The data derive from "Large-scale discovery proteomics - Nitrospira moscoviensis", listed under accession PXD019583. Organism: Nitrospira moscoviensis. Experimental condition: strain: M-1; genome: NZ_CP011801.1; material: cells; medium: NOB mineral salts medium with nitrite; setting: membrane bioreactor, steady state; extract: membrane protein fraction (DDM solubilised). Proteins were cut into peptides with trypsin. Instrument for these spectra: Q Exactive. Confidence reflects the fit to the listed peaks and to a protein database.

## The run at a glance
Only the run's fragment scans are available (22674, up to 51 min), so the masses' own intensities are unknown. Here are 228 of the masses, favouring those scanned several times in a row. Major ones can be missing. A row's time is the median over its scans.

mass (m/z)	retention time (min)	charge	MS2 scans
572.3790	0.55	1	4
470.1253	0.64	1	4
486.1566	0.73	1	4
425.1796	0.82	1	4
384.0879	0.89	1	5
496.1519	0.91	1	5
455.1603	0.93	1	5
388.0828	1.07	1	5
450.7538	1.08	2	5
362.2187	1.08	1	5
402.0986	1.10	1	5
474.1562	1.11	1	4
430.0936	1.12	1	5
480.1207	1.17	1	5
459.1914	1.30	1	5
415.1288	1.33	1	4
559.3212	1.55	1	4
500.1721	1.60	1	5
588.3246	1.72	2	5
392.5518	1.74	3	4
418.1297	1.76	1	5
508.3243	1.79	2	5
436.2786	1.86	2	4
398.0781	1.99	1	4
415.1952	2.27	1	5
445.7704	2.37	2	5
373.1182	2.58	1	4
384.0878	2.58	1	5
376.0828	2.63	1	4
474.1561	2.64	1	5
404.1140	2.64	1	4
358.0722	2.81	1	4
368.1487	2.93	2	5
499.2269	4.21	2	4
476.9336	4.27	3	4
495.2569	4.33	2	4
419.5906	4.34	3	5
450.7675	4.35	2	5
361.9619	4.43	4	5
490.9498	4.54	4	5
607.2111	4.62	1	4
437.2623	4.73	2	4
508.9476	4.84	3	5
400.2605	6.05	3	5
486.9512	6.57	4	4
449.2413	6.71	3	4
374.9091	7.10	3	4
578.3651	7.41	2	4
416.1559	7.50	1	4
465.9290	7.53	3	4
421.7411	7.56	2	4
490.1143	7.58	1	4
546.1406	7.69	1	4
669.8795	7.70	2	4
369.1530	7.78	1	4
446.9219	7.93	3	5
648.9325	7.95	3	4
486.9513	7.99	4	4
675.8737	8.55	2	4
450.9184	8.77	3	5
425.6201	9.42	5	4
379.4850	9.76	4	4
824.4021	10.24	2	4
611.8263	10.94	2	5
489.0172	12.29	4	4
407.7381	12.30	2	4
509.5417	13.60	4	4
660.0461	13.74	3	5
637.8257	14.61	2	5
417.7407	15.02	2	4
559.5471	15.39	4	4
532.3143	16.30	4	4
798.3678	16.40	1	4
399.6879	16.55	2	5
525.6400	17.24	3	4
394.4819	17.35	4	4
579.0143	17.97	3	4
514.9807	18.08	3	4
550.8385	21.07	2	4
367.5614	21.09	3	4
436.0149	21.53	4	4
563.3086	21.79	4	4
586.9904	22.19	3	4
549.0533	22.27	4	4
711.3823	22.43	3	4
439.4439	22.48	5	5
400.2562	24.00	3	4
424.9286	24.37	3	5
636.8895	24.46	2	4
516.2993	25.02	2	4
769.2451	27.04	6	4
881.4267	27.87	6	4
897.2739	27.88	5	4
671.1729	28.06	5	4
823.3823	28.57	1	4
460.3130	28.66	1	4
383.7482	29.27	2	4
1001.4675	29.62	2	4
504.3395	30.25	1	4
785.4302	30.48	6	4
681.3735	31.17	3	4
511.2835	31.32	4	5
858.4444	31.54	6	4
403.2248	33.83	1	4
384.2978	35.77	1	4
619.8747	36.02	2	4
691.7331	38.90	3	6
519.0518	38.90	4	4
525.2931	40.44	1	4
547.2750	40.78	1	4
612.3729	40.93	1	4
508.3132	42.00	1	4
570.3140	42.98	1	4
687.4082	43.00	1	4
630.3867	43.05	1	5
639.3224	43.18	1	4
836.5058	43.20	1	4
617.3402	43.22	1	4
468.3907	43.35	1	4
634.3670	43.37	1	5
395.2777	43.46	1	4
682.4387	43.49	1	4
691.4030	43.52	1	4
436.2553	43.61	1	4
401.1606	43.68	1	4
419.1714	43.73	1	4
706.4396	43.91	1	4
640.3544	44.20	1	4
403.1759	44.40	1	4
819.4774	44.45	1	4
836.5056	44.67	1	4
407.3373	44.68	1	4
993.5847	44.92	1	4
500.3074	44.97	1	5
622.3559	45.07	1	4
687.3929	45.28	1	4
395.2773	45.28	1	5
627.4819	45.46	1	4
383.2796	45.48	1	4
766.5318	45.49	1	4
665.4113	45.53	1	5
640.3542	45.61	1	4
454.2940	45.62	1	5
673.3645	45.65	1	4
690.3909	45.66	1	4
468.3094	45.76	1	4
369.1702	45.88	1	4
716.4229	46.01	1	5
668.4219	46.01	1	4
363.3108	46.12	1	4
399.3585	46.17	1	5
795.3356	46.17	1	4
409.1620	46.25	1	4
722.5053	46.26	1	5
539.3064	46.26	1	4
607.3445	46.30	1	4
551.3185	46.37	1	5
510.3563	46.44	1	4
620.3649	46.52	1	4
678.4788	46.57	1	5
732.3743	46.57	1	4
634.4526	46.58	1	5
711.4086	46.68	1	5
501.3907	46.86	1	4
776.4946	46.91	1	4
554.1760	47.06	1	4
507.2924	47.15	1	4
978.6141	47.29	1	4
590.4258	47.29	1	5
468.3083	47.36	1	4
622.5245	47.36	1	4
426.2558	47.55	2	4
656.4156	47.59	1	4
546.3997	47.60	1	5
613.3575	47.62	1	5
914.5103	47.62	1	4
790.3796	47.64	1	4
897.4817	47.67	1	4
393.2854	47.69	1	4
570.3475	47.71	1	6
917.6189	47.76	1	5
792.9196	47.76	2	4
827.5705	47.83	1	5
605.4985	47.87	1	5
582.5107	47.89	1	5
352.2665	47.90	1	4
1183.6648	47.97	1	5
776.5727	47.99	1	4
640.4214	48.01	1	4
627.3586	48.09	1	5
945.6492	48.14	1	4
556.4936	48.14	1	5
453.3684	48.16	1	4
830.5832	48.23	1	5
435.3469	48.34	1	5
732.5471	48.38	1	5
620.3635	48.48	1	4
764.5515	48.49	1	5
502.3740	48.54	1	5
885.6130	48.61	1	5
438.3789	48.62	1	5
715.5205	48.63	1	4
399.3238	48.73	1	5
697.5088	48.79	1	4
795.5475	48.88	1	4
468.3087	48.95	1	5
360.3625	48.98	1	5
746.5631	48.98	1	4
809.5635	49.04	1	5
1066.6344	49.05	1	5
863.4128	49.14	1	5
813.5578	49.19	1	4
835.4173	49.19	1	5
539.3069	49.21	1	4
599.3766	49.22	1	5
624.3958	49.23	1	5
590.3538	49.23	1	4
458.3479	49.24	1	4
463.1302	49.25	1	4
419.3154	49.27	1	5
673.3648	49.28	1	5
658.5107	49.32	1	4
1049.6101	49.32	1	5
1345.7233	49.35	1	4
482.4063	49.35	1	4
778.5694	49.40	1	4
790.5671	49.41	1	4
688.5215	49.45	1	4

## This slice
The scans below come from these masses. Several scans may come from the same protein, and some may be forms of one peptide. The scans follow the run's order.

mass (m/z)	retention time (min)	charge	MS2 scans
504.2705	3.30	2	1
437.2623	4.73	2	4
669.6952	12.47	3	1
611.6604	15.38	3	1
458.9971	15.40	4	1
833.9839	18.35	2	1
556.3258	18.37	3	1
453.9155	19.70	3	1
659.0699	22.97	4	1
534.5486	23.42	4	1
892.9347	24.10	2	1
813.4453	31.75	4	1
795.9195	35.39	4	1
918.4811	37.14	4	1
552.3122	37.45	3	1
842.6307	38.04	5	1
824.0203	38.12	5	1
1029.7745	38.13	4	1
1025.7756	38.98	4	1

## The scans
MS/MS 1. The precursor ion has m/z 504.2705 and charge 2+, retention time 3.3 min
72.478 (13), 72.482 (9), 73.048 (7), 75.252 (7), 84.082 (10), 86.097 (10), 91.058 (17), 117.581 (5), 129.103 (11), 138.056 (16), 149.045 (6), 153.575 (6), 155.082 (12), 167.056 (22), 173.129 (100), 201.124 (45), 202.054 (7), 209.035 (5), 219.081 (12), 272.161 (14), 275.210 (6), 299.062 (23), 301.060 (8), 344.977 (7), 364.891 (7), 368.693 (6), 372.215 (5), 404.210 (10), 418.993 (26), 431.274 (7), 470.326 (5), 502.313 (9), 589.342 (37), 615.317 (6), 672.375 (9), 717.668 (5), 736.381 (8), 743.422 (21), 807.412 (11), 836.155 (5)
Proposed peptide: SLAM[+15.9949]SAARGK
Certainty: 99%
Not ruled out: none
Protein: Uncharacterized protein (NITMOv2_4574, A0A0K2GK18)
Peaks accounted for:
72.478 13 ?
72.482 9 ?
73.048 7 ?
75.252 7 ?
84.082 10 immonium K-NH3
86.097 10 immonium L/I
91.058 17 ?
117.581 5 ?
129.103 11 y1-H2O
138.056 16 ?
149.045 6 ?
153.575 6 ?
155.082 12 ?
167.056 22 ?
173.129 100 a2
201.124 45 b2
202.054 7 ?
209.035 5 ?
219.081 12 int(AM[+15.9949])
272.161 14 b3
275.210 6 ?
299.062 23 ?
301.060 8 ?
344.977 7 ?
364.891 7 ?
368.693 6 y7 2+
372.215 5 ?
404.210 10 y8 2+
418.993 26 ?
431.274 7 y4
470.326 5 ?
502.313 9 y5
589.342 37 y6
615.317 6 ?
672.375 9 y7-CH4SO
717.668 5 ?
736.381 8 y7
743.422 21 ?
807.412 11 y8
836.155 5 ?

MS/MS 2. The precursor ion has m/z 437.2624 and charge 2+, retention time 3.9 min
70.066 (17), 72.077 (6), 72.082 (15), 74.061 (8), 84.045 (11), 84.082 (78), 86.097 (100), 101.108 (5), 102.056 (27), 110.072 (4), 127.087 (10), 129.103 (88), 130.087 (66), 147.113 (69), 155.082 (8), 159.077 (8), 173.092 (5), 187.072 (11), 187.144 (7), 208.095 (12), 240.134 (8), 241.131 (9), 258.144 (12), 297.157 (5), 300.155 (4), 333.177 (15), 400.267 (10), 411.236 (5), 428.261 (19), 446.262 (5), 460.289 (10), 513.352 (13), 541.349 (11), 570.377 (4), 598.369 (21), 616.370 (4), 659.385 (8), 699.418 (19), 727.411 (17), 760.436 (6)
Proposed peptide: TRGIIGEK
Certainty: 99%
Not ruled out: none
Protein: Putative ABC transporter, periplasmic binding component, ATP-dependent toluene efflux transporter (yrbD, A0A0K2G8H8)
Peaks accounted for:
70.066 17 ?
72.077 6 ?
72.082 15 ?
74.061 8 a1
84.045 11 immonium E-H2O
84.082 78 immonium K-NH3
86.097 100 immonium L/I
101.108 5 immonium K
102.056 27 immonium E
110.072 4 ?
127.087 10 ?
129.103 88 y1-H2O
130.087 66 y1-NH3
147.113 69 y1
155.082 8 ?
159.077 8 int(GE-CO)
173.092 5 ?
187.072 11 int(GE)
187.144 7 ?
208.095 12 ?
240.134 8 ?
241.131 9 b2-NH3
258.144 12 y2-H2O
297.157 5 ?
300.155 4 int(IGE)
333.177 15 y3
400.267 10 a4
411.236 5 b4-NH3
428.261 19 b4
446.262 5 y4
460.289 10 ?
513.352 13 a5
541.349 11 b5
570.377 4 a6
598.369 21 b6
616.370 4 y6
659.385 8 ?
699.418 19 a7
727.411 17 b7
760.436 6 ?

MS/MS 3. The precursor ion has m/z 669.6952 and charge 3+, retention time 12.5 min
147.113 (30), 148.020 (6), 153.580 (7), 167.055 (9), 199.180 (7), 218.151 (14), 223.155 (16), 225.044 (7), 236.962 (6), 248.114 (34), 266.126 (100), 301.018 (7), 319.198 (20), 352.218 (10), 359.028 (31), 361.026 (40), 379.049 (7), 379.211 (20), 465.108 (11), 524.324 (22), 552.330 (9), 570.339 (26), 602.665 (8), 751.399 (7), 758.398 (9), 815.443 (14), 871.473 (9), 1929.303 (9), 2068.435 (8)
Proposed peptide: GAHIITSSTEHRAVLDTAK
Certainty: 90%
Not ruled out: none
Protein: Cysteine desulfurase IscS (iscS, A0A0K2GIC1)
Peaks accounted for:
147.113 30 y1
148.020 6 ?
153.580 7 ?
167.055 9 ?
199.180 7 ?
218.151 14 y2
223.155 16 ?
225.044 7 ?
236.962 6 ?
248.114 34 b3-H2O
266.126 100 b3
301.018 7 ?
319.198 20 y3
352.218 10 ?
359.028 31 ?
361.026 40 ?
379.049 7 ?
379.211 20 b4
465.108 11 ?
524.324 22 ?
552.330 9 ?
570.339 26 ?
602.665 8 ?
751.399 7 ?
758.398 9 y14 2+
815.443 14 ?
871.473 9 y16 2+
1929.303 9 ?
2068.435 8 ?

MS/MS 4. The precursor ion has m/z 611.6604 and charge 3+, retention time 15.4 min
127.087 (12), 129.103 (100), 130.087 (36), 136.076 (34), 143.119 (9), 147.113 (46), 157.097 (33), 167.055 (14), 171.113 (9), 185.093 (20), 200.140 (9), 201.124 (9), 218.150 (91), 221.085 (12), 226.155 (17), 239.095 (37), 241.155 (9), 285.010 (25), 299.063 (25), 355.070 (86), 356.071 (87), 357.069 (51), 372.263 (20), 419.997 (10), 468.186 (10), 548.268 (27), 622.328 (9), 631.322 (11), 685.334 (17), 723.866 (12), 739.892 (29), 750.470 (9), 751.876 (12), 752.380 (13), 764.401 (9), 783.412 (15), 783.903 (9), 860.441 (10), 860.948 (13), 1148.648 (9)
Proposed peptide: LGPSPGRLIQEHGASDAK
Certainty: 90%
Not ruled out: none
Protein: Uncharacterized protein (NITMOv2_4574, A0A0K2GK18)
Peaks accounted for:
127.087 12 ?
129.103 100 y1-H2O
130.087 36 y1-NH3
136.076 34 ?
143.119 9 a2
147.113 46 y1
157.097 33 ?
167.055 14 ?
171.113 9 b2
185.093 20 ?
200.140 9 y2-H2O
201.124 9 y2-NH3
218.150 91 y2
221.085 12 ?
226.155 17 ?
239.095 37 ?
241.155 9 ?
285.010 25 ?
299.063 25 ?
355.070 86 ?
356.071 87 ?
357.069 51 ?
372.263 20 ?
419.997 10 ?
468.186 10 ?
548.268 27 y6
622.328 9 ?
631.322 11 ?
685.334 17 y7
723.866 12 ?
739.892 29 y14 2+
750.470 9 ?
751.876 12 ?
752.380 13 ?
764.401 9 ?
783.412 15 y15 2+
783.903 9 ?
860.441 10 y17 2+
860.948 13 y17 2+ M+1
1148.648 9 b11

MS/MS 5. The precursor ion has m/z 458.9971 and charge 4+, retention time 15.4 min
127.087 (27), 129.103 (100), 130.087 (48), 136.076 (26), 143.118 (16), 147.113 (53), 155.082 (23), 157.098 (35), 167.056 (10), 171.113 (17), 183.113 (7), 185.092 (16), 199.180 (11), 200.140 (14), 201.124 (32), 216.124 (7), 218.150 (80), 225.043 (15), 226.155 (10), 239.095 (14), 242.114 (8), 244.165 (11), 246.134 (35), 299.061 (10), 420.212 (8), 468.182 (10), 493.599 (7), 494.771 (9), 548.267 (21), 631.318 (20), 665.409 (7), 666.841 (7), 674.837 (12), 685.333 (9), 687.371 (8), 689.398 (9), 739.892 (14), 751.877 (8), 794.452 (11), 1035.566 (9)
Same neutral mass as scan 4, in a different charge state and at about the same time. Recurring here: scan 4's b2, y1, y2, y6, y7 and y14 2+.
Proposed peptide: LGPSPGRLIQEHGASDAK
Certainty: 90%
Not ruled out: none
Protein: Uncharacterized protein (NITMOv2_4574, A0A0K2GK18)
Peaks accounted for:
127.087 27 ?
129.103 100 y1-H2O
130.087 48 y1-NH3
136.076 26 ?
143.118 16 a2
147.113 53 y1
155.082 23 ?
157.098 35 ?
167.056 10 ?
171.113 17 b2
183.113 7 ?
185.092 16 ?
199.180 11 ?
200.140 14 y2-H2O
201.124 32 y2-NH3
216.124 7 ?
218.150 80 y2
225.043 15 ?
226.155 10 ?
239.095 14 ?
242.114 8 int(GPS)
244.165 11 ?
246.134 35 ?
299.061 10 ?
420.212 8 y4
468.182 10 ?
493.599 7 y14 3+
494.771 9 ?
548.267 21 y6
631.318 20 ?
665.409 7 int(PGRLIQ)
666.841 7 ?
674.837 12 ?
685.333 9 y7
687.371 8 ?
689.398 9 ?
739.892 14 y14 2+
751.877 8 ?
794.452 11 ?
1035.566 9 ?

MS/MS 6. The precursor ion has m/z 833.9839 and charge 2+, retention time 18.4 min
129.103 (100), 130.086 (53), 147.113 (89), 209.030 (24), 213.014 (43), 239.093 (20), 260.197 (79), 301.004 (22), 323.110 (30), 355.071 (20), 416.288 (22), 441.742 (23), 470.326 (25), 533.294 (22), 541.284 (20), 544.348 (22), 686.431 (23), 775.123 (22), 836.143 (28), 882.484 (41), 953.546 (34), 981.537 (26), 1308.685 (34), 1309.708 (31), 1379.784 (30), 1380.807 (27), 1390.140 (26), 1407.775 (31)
Proposed peptide: VRQAVEAQVAAGAGVIK
Certainty: 90%
Not ruled out: none
Protein: Putative Imidazolonepropionase (NITMOv2_1037, A0A0K2G946)
Peaks accounted for:
129.103 100 y1-H2O
130.086 53 y1-NH3
147.113 89 y1
209.030 24 ?
213.014 43 ?
239.093 20 ?
260.197 79 y2
301.004 22 ?
323.110 30 ?
355.071 20 ?
416.288 22 y4
441.742 23 b8 2+
470.326 25 ?
533.294 22 ?
541.284 20 ?
544.348 22 y6
686.431 23 y8
775.123 22 ?
836.143 28 ?
882.484 41 b8
953.546 34 ?
981.537 26 b9
1308.685 34 b14
1309.708 31 ?
1379.784 30 a15
1380.807 27 ?
1390.140 26 ?
1407.775 31 b15

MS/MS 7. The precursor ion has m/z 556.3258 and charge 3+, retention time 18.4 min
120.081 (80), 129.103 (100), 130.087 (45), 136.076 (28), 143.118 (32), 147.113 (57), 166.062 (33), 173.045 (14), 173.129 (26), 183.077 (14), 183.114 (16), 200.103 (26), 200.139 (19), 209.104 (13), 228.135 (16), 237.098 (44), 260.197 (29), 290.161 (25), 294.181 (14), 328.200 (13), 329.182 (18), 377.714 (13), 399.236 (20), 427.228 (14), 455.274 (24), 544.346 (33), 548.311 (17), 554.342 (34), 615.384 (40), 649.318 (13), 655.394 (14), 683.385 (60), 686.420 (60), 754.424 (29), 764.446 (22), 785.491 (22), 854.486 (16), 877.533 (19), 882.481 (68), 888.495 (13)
Same neutral mass as scan 6, at another charge and at about the same time. The peaks in common include scan 6's b8, y1, y2, y6 and y8.
Proposed peptide: VRQAVEAQVAAGAGVIK
Certainty: 99%
Not ruled out: none
Protein: Putative Imidazolonepropionase (NITMOv2_1037, A0A0K2G946)
Peaks accounted for:
120.081 80 b2-NH3 2+
129.103 100 y1-H2O
130.087 45 y1-NH3
136.076 28 ?
143.118 32 ?
147.113 57 y1
166.062 33 ?
173.045 14 ?
173.129 26 ?
183.077 14 ?
183.114 16 ?
200.103 26 int(QA)
200.139 19 int(QV-CO)
209.104 13 ?
228.135 16 int(QV)
237.098 44 ?
260.197 29 y2
290.161 25 ?
294.181 14 ?
328.200 13 ?
329.182 18 ?
377.714 13 b7 2+
399.236 20 ?
427.228 14 ?
455.274 24 b4
544.346 33 y6
548.311 17 y12-H2O 2+
554.342 34 b5
615.384 40 y7
649.318 13 ?
655.394 14 a6
683.385 60 b6
686.420 60 y8
754.424 29 b7
764.446 22 ?
785.491 22 y9
854.486 16 a8
877.533 19 ?
882.481 68 b8
888.495 13 ?

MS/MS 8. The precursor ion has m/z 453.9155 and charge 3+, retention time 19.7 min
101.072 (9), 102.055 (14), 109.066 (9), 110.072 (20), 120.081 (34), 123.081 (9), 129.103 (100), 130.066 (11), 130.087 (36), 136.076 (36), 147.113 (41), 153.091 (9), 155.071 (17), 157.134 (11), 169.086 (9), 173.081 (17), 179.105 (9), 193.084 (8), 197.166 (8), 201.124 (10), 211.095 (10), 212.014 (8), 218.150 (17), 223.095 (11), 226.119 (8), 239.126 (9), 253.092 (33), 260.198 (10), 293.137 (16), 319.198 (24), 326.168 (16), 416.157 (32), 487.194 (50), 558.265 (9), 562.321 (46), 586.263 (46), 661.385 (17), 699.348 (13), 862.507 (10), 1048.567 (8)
Proposed peptide: DHYAVLVGSVTAK
Certainty: 99%
Not ruled out: none
Protein: Penicillin-binding protein 1A (mrcA, A0A0K2GID9)
Peaks accounted for:
101.072 9 ?
102.055 14 ?
109.066 9 ?
110.072 20 immonium H
120.081 34 ?
123.081 9 ?
129.103 100 y1-H2O
130.066 11 ?
130.087 36 y1-NH3
136.076 36 immonium Y
147.113 41 y1
153.091 9 ?
155.071 17 ?
157.134 11 ?
169.086 9 ?
173.081 17 ?
179.105 9 ?
193.084 8 ?
197.166 8 ?
201.124 10 y2-NH3
211.095 10 ?
212.014 8 ?
218.150 17 y2
223.095 11 ?
226.119 8 ?
239.126 9 ?
253.092 33 b2
260.198 10 ?
293.137 16 ?
319.198 24 y3
326.168 16 ?
416.157 32 b3
487.194 50 b4
558.265 9 a5
562.321 46 y6
586.263 46 b5
661.385 17 y7
699.348 13 b6
862.507 10 ?
1048.567 8 ?

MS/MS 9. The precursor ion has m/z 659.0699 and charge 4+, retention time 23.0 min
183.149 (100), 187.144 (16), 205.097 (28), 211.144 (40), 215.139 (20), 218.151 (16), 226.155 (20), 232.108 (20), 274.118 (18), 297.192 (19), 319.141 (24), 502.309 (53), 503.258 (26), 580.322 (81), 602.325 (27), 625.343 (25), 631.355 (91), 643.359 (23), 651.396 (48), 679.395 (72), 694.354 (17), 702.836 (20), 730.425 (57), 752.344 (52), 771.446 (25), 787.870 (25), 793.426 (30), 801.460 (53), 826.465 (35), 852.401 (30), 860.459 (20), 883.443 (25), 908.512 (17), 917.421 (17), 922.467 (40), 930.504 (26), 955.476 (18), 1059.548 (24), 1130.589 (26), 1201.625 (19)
Proposed peptide: FGNAASRNHSFGWAAEEAVEQARK
Certainty: 90%
Not ruled out: none
Protein: Cysteine desulfurase IscS (iscS, A0A0K2GIC1)
Peaks accounted for:
183.149 100 ?
187.144 16 ?
205.097 28 b2
211.144 40 ?
215.139 20 ?
218.151 16 ?
226.155 20 ?
232.108 20 ?
274.118 18 ?
297.192 19 ?
319.141 24 b3
502.309 53 y4
503.258 26 ?
580.322 81 ?
602.325 27 ?
625.343 25 ?
631.355 91 y5
643.359 23 ?
651.396 48 ?
679.395 72 ?
694.354 17 y12 2+
702.836 20 ?
730.425 57 y6
752.344 52 b14 2+
771.446 25 ?
787.870 25 b15 2+
793.426 30 ?
801.460 53 y7
826.465 35 ?
852.401 30 b16 2+
860.459 20 ?
883.443 25 ?
908.512 17 ?
917.421 17 ?
922.467 40 ?
930.504 26 y8
955.476 18 ?
1059.548 24 y9
1130.589 26 y10
1201.625 19 y11

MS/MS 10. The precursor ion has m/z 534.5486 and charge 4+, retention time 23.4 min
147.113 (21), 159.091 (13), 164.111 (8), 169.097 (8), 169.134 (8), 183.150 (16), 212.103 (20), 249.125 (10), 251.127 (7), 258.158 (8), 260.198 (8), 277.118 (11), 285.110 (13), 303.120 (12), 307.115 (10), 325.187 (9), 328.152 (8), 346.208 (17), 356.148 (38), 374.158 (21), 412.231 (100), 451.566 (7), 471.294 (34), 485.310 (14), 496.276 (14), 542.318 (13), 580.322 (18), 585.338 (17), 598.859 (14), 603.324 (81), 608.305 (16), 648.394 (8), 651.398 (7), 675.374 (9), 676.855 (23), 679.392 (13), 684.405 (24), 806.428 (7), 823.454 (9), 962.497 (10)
Proposed peptide: RQLRGPDPAVDFVVNPNLK
Certainty: 99%
Not ruled out: none
Protein: Penicillin-binding protein 1A (mrcA, A0A0K2GID9)
Peaks accounted for:
147.113 21 y1
159.091 13 ?
164.111 8 ?
169.097 8 int(PA)
169.134 8 ?
183.150 16 ?
212.103 20 int(NP)
249.125 10 ?
251.127 7 ?
258.158 8 ?
260.198 8 y2
277.118 11 ?
285.110 13 ?
303.120 12 ?
307.115 10 ?
325.187 9 int(PNL)
328.152 8 ?
346.208 17 ?
356.148 38 ?
374.158 21 ?
412.231 100 b7 2+
451.566 7 ?
471.294 34 y4
485.310 14 ?
496.276 14 b9 2+
542.318 13 ?
580.322 18 ?
585.338 17 y5
598.859 14 ?
603.324 81 b11 2+
608.305 16 ?
648.394 8 ?
651.398 7 ?
675.374 9 ?
676.855 23 b12 2+
679.392 13 ?
684.405 24 y6
806.428 7 b7-NH3
823.454 9 b7
962.497 10 ?

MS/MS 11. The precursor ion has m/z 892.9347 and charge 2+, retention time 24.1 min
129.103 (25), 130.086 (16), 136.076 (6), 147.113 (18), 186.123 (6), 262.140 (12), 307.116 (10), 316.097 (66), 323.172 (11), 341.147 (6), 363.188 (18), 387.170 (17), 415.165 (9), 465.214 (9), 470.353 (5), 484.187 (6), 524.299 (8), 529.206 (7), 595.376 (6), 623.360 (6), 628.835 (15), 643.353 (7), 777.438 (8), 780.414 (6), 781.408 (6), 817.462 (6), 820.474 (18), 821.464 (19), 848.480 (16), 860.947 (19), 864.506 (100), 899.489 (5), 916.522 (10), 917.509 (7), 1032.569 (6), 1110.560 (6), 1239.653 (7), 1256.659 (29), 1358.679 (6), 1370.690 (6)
Proposed peptide: [-17.0265]-QGM[+15.9949]VNPQDVRNAITDK
Certainty: 99%
Not ruled out: none
Protein: Cysteine desulfurase IscS (iscS, A0A0K2GIC1)
Peaks accounted for:
129.103 25 y1-H2O
130.086 16 y1-NH3
136.076 6 ?
147.113 18 y1
186.123 6 ?
262.140 12 y2
307.116 10 ?
316.097 66 b3
323.172 11 ?
341.147 6 int(PQD)
363.188 18 y3
387.170 17 a4
415.165 9 b4
465.214 9 ?
470.353 5 ?
484.187 6 ?
524.299 8 ?
529.206 7 b5
595.376 6 ?
623.360 6 ?
628.835 15 y11 2+
643.353 7 ?
777.438 8 ?
780.414 6 ?
781.408 6 ?
817.462 6 ?
820.474 18 ?
821.464 19 ?
848.480 16 ?
860.947 19 ?
864.506 100 ?
899.489 5 y8-NH3
916.522 10 y8
917.509 7 ?
1032.569 6 ?
1110.560 6 ?
1239.653 7 ?
1256.659 29 y11
1358.679 6 b13-CH4SO
1370.690 6 ?

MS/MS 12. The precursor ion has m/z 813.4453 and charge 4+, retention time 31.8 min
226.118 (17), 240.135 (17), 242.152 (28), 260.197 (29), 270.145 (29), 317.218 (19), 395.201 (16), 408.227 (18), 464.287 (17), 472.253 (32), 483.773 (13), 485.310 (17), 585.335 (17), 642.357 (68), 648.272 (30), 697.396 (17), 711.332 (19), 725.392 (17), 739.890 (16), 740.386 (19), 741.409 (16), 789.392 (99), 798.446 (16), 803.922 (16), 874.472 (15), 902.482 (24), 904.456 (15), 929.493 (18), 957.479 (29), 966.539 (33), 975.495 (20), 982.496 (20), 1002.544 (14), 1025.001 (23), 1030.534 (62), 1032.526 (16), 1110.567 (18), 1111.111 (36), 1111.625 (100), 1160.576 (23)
Proposed peptide: RTVDIGM[+15.9949]LQPPAAASTDGTLKPGDLAEGIVLK
Certainty: 90%
Not ruled out: none
Protein: Penicillin-binding protein 1A (mrcA, A0A0K2GID9)
Peaks accounted for:
226.118 17 int(QP)
240.135 17 int(PAA)
242.152 28 int(LQ)
260.197 29 y2
270.145 29 ?
317.218 19 ?
395.201 16 b7 2+
408.227 18 int(PPAAA)
464.287 17 ?
472.253 32 b4
483.773 13 ?
485.310 17 ?
585.335 17 b5
642.357 68 b6
648.272 30 ?
697.396 17 ?
711.332 19 ?
725.392 17 b7-CH4SO
739.890 16 ?
740.386 19 ?
741.409 16 ?
789.392 99 b7
798.446 16 ?
803.922 16 ?
874.472 15 ?
902.482 24 b8
904.456 15 ?
929.493 18 ?
957.479 29 ?
966.539 33 b9-CH4SO
975.495 20 ?
982.496 20 ?
1002.544 14 a9
1025.001 23 ?
1030.534 62 b9
1032.526 16 ?
1110.567 18 b10-NH3
1111.111 36 y23 2+
1111.625 100 y11
1160.576 23 ?

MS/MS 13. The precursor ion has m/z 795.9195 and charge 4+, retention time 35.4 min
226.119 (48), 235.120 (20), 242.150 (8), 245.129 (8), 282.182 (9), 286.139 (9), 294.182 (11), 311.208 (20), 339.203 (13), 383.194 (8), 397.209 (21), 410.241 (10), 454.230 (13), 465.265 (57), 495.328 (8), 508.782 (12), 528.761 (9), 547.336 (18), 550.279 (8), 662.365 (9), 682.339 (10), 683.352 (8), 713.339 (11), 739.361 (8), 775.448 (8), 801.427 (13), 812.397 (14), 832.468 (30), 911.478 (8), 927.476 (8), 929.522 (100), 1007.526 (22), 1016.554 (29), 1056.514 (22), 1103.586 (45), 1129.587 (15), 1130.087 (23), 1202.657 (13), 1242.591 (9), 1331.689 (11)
Proposed peptide: ALGPALDVADPFPHAYTLEVSSPGLDRPFK
Certainty: 99%
Not ruled out: none
Protein: Ribosome maturation factor RimP (yhbC, A0A0K2GJ05)
Peaks accounted for:
226.119 48 int(GPA)
235.120 20 int(PH)
242.150 8 b3
245.129 8 int(PF)
282.182 9 int(PAL)
286.139 9 int(DVA)
294.182 11 y2
311.208 20 a4
339.203 13 b4
383.194 8 int(VADP)
397.209 21 int(PALD)
410.241 10 b5
454.230 13 ?
465.265 57 y8 2+
495.328 8 ?
508.782 12 y9 2+
528.761 9 ?
547.336 18 y4
550.279 8 int(PFPHA)
662.365 9 y5
682.339 10 ?
683.352 8 int(PHAYTL)
713.339 11 int(PFPHAY)
739.361 8 ?
775.448 8 y6
801.427 13 ?
812.397 14 ?
832.468 30 y7
911.478 8 ?
927.476 8 ?
929.522 100 y8
1007.526 22 y18 2+
1016.554 29 y9
1056.514 22 ?
1103.586 45 y10
1129.587 15 y20 2+
1130.087 23 y20 2+ M+1
1202.657 13 y11
1242.591 9 ?
1331.689 11 y12

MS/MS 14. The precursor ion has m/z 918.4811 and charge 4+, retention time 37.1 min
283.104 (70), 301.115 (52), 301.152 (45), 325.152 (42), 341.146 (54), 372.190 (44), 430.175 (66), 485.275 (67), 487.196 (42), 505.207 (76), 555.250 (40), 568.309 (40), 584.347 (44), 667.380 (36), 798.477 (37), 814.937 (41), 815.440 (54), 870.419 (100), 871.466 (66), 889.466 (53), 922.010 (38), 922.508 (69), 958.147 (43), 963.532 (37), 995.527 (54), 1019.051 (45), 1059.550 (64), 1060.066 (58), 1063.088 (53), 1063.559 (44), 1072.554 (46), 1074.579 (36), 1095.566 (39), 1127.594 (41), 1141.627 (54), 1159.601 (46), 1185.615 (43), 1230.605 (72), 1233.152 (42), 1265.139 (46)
Proposed peptide: VIASGGVLTPGTSPDQAQM[+15.9949]TLEELSAAVEAARRAQK isolated at M+2
Certainty: 75%
Not ruled out: VIASGGVLTPGTSPDQAQ[+0.9840]M[+15.9949]TLEELSAAVEAARRAQK isolated at M+1 [10%]
Protein: Putative Imidazolonepropionase (NITMOv2_1037, A0A0K2G946)
Peaks accounted for under the best match:
283.104 70 ?
301.115 52 ?
301.152 45 int(SGGV)
325.152 42 ?
341.146 54 int(PDQ)
372.190 44 ?
430.175 66 ?
485.275 67 b6
487.196 42 ?
505.207 76 ?
555.250 40 ?
568.309 40 ?
584.347 44 b7
667.380 36 ?
798.477 37 b9
814.937 41 y15 2+
815.440 54 y15 2+ M+1
870.419 100 ?
871.466 66 y16 2+
889.466 53 ?
922.010 38 y17 2+
922.508 69 y17 2+ M+1
958.147 43 ?
963.532 37 y18-CH4SO 2+
995.527 54 y18 2+
1019.051 45 ?
1059.550 64 y19 2+
1060.066 58 ?
1063.088 53 ?
1063.559 44 ?
1072.554 46 ?
1074.579 36 ?
1095.566 39 ?
1127.594 41 ?
1141.627 54 ?
1159.601 46 ?
1185.615 43 ?
1230.605 72 ?
1233.152 42 y23-CH4SO 2+
1265.139 46 y23 2+

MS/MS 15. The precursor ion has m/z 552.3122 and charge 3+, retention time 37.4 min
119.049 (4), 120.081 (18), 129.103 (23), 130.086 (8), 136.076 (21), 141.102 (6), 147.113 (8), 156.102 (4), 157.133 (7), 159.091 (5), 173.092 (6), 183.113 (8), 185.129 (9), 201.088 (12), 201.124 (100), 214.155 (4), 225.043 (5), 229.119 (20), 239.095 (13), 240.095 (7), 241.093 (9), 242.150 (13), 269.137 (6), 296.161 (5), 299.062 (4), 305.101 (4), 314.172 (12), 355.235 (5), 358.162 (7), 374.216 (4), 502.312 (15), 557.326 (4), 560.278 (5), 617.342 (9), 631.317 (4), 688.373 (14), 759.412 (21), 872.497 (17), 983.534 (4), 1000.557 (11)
Proposed peptide: DLEALLQLAADAQRK
Certainty: 99%
Not ruled out: none
Protein: Uncharacterized protein (NITMOv2_4574, A0A0K2GK18)
Peaks accounted for:
119.049 4 ?
120.081 18 ?
129.103 23 y1-H2O
130.086 8 y1-NH3
136.076 21 ?
141.102 6 ?
147.113 8 y1
156.102 4 ?
157.133 7 int(AL-CO)
159.091 5 ?
173.092 6 int(EA-CO)
183.113 8 ?
185.129 9 int(AL)
201.088 12 int(EA)
201.124 100 a2
214.155 4 int(LQ-CO)
225.043 5 ?
229.119 20 b2
239.095 13 ?
240.095 7 ?
241.093 9 ?
242.150 13 int(LQ)
269.137 6 ?
296.161 5 int(LEA-H2O)
299.062 4 ?
305.101 4 ?
314.172 12 int(LEA)
355.235 5 int(LLQ)
358.162 7 b3
374.216 4 ?
502.312 15 y4
557.326 4 y10 2+
560.278 5 ?
617.342 9 y5
631.317 4 ?
688.373 14 y6
759.412 21 y7
872.497 17 y8
983.534 4 y9-NH3
1000.557 11 y9

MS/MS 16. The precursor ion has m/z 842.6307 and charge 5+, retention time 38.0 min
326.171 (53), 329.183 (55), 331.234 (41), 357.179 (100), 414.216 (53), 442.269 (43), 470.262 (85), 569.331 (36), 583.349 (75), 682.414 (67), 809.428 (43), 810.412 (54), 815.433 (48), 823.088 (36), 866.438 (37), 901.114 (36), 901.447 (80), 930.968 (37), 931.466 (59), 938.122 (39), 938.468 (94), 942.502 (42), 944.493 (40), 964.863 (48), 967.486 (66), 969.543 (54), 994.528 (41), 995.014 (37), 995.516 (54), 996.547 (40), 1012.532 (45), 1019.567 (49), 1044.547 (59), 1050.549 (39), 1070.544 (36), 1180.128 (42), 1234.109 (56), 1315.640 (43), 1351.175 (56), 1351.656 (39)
Proposed peptide: AGDILLVVDSPDIAQAYSEYVKEDSELQYATRAHELAK isolated at M+1
Certainty: 90%
Not ruled out: none
Protein: Putative Acriflavine resistance protein A (NITMOv2_2411, A0A0K2GCZ0)
Peaks accounted for:
326.171 53 y6-NH3 2+
329.183 55 a4
331.234 41 y3
357.179 100 b4
414.216 53 ?
442.269 43 y4-H2O
470.262 85 b5
569.331 36 ?
583.349 75 b6
682.414 67 b7
809.428 43 ?
810.412 54 ?
815.433 48 ?
823.088 36 y21 3+
866.438 37 y15 2+
901.114 36 y23 3+
901.447 80 y23 3+ M+1
930.968 37 y16 2+
931.466 59 y16 2+ M+1
938.122 39 ?
938.468 94 ?
942.502 42 ?
944.493 40 ?
964.863 48 ?
967.486 66 y25 3+
969.543 54 ?
994.528 41 ?
995.014 37 y17 2+
995.516 54 y17 2+ M+1
996.547 40 y9
1012.532 45 ?
1019.567 49 ?
1044.547 59 y18 2+
1050.549 39 ?
1070.544 36 ?
1180.128 42 ?
1234.109 56 y21 2+
1315.640 43 y22 2+
1351.175 56 y23 2+
1351.656 39 ?

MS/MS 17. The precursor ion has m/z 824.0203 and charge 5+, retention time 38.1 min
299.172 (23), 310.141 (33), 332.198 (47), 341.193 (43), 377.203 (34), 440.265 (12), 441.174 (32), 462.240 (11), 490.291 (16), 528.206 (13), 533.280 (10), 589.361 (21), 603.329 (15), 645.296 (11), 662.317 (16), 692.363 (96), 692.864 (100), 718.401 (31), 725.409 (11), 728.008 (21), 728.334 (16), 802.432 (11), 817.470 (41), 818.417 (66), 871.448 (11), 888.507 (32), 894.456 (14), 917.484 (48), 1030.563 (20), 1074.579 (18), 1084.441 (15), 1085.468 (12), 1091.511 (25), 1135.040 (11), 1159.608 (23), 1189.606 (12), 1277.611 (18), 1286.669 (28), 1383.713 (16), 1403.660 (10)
Proposed peptide: FLALSPGGGGDPLKPGDM[+15.9949]IRDTESGLDLEELVSQYVHGK isolated at M+2
Certainty: 60%
Not ruled out: none
Protein: Putative ABC transporter, periplasmic binding component, ATP-dependent toluene efflux transporter (yrbD, A0A0K2G8H8), if the peptide is right
Peaks accounted for:
299.172 23 ?
310.141 33 ?
332.198 47 b3
341.193 43 y3
377.203 34 ?
440.265 12 y4
441.174 32 int(PGGGGD)
462.240 11 ?
490.291 16 ?
528.206 13 ?
533.280 10 ?
589.361 21 ?
603.329 15 y5
645.296 11 ?
662.317 16 ?
692.363 96 y12-H2O 2+
692.864 100 y12-NH3 2+
718.401 31 ?
725.409 11 b8-H2O
728.008 21 ?
728.334 16 ?
802.432 11 ?
817.470 41 ?
818.417 66 y7
871.448 11 ?
888.507 32 ?
894.456 14 ?
917.484 48 y8
1030.563 20 y9
1074.579 18 ?
1084.441 15 ?
1085.468 12 ?
1091.511 25 ?
1135.040 11 ?
1159.608 23 y10
1189.606 12 ?
1277.611 18 ?
1286.669 28 ?
1383.713 16 y12-H2O
1403.660 10 ?

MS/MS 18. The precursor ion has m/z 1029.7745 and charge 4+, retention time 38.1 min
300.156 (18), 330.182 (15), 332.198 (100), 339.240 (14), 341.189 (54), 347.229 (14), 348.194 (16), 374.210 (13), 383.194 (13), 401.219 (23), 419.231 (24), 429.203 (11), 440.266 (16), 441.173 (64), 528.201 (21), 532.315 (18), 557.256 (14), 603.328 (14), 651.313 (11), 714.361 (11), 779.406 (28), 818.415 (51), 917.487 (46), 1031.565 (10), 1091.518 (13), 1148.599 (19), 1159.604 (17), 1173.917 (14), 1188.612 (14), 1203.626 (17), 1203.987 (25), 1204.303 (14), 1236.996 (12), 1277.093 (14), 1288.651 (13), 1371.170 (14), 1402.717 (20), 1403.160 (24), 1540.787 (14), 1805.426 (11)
Proposed peptide: FLALSPGGGGDPLKPGDM[+15.9949]IRDTESGLDLEELVSQYVHGK isolated at M+2
Certainty: 60%
Not ruled out: none
Protein: Putative ABC transporter, periplasmic binding component, ATP-dependent toluene efflux transporter (yrbD, A0A0K2G8H8), if the peptide is right
Peaks accounted for:
300.156 18 ?
330.182 15 ?
332.198 100 b3
339.240 14 int(PLK)
341.189 54 y3
347.229 14 ?
348.194 16 ?
374.210 13 ?
383.194 13 int(GDPL)
401.219 23 ?
419.231 24 ?
429.203 11 ?
440.266 16 y4
441.173 64 int(PGGGGD)
528.201 21 ?
532.315 18 b5
557.256 14 ?
603.328 14 y5
651.313 11 ?
714.361 11 y6-NH3
779.406 28 ?
818.415 51 y7
917.487 46 y8
1031.565 10 ?
1091.518 13 ?
1148.599 19 ?
1159.604 17 y10
1173.917 14 ?
1188.612 14 ?
1203.626 17 ?
1203.987 25 ?
1204.303 14 ?
1236.996 12 ?
1277.093 14 ?
1288.651 13 y11
1371.170 14 ?
1402.717 20 ?
1403.160 24 ?
1540.787 14 ?
1805.426 11 ?

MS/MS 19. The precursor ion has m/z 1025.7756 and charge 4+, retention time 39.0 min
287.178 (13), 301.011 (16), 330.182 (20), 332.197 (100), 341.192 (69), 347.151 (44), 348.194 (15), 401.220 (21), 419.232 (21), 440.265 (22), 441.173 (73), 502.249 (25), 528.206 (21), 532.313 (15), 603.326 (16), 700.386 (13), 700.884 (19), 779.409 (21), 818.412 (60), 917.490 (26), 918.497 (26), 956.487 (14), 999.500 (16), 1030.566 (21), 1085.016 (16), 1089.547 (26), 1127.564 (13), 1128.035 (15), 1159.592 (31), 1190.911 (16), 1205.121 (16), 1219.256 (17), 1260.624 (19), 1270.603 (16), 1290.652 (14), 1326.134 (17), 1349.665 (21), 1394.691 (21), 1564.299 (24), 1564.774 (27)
Proposed peptide: FLALSPGGGGDPLKPGDMIRDTESGLDLEELVSQYVHGK isolated at M+2
Certainty: 90%
Not ruled out: none
Protein: Putative ABC transporter, periplasmic binding component, ATP-dependent toluene efflux transporter (yrbD, A0A0K2G8H8)
Peaks accounted for:
287.178 13 ?
301.011 16 ?
330.182 20 ?
332.197 100 b3
341.192 69 y3
347.151 44 ?
348.194 15 ?
401.220 21 ?
419.232 21 ?
440.265 22 y4
441.173 73 int(PGGGGD)
502.249 25 ?
528.206 21 ?
532.313 15 b5
603.326 16 y5
700.386 13 ?
700.884 19 ?
779.409 21 ?
818.412 60 y7
917.490 26 y8
918.497 26 y8 M+1
956.487 14 ?
999.500 16 ?
1030.566 21 y9
1085.016 16 ?
1089.547 26 b22-H2O 2+
1127.564 13 ?
1128.035 15 ?
1159.592 31 y10
1190.911 16 ?
1205.121 16 ?
1219.256 17 ?
1260.624 19 ?
1270.603 16 ?
1290.652 14 ?
1326.134 17 ?
1349.665 21 ?
1394.691 21 y25 2+
1564.299 24 ?
1564.774 27 ?

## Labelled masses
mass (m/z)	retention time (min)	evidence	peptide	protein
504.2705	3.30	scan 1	SLAM[+15.9949]SAARGK	Uncharacterized protein (A0A0K2GK18)
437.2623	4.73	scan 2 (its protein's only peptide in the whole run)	TRGIIGEK	yrbD (rests on one peptide)
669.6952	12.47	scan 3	GAHIITSSTEHRAVLDTAK	iscS
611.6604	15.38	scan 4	LGPSPGRLIQEHGASDAK	Uncharacterized protein (A0A0K2GK18)
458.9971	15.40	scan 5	LGPSPGRLIQEHGASDAK	Uncharacterized protein (A0A0K2GK18)
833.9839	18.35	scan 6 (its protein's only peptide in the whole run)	VRQAVEAQVAAGAGVIK	Putative Imidazolonepropionase (A0A0K2G946) (rests on one peptide)
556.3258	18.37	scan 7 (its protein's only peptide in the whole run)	VRQAVEAQVAAGAGVIK	Putative Imidazolonepropionase (A0A0K2G946) (rests on one peptide)
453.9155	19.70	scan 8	DHYAVLVGSVTAK	mrcA
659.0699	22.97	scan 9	FGNAASRNHSFGWAAEEAVEQARK	iscS
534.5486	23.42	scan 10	RQLRGPDPAVDFVVNPNLK	mrcA
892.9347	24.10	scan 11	[-17.0265]-QGM[+15.9949]VNPQDVRNAITDK	iscS
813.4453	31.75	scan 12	RTVDIGM[+15.9949]LQPPAAASTDGTLKPGDLAEGIVLK	mrcA
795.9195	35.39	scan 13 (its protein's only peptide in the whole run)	ALGPALDVADPFPHAYTLEVSSPGLDRPFK	yhbC (rests on one peptide)
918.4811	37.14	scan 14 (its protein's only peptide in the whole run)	VIASGGVLTPGTSPDQAQM[+15.9949]TLEELSAAVEAARRAQK isolated at M+2 (uncertain)	Putative Imidazolonepropionase (A0A0K2G946) (rests on one peptide)
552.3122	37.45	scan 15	DLEALLQLAADAQRK	Uncharacterized protein (A0A0K2GK18)
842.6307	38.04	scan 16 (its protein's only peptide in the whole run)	AGDILLVVDSPDIAQAYSEYVKEDSELQYATRAHELAK isolated at M+1	Putative Acriflavine resistance protein A (A0A0K2GCZ0) (rests on one peptide)
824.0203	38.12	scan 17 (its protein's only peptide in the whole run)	FLALSPGGGGDPLKPGDM[+15.9949]IRDTESGLDLEELVSQYVHGK isolated at M+2 (uncertain)	yrbD, if the peptide is right (rests on one peptide)
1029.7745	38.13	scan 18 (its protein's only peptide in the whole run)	FLALSPGGGGDPLKPGDM[+15.9949]IRDTESGLDLEELVSQYVHGK isolated at M+2 (uncertain)	yrbD, if the peptide is right (rests on one peptide)
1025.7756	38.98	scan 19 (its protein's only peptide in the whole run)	FLALSPGGGGDPLKPGDMIRDTESGLDLEELVSQYVHGK isolated at M+2	yrbD (rests on one peptide)

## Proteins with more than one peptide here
- Scans 1, 4, 5 and 15: 3 peptides of Uncharacterized protein (NITMOv2_4574, A0A0K2GK18). These scans cover residues 85-99 and 199-226 of its 245 residues.
- Scans 2 and 19: 2 peptides of Putative ABC transporter, periplasmic binding component, ATP-dependent toluene efflux transporter (yrbD, A0A0K2G8H8). These scans cover residues 99-145 of its 147 residues. Scans 17 and 18 may belong here too.
- Scans 3, 9 and 11: 3 peptides of Cysteine desulfurase IscS (iscS, A0A0K2GIC1). These scans cover residues 31-54, 92-110 and 128-143 of its 405 residues.
- Scans 6, 7 and 14: 2 peptides of Putative Imidazolonepropionase (NITMOv2_1037, A0A0K2G946). These scans cover residues 159-211 of its 402 residues.
- Scans 8, 10 and 12: 3 peptides of Penicillin-binding protein 1A (mrcA, A0A0K2GID9). These scans cover residues 338-369, 373-385 and 396-414 of its 800 residues.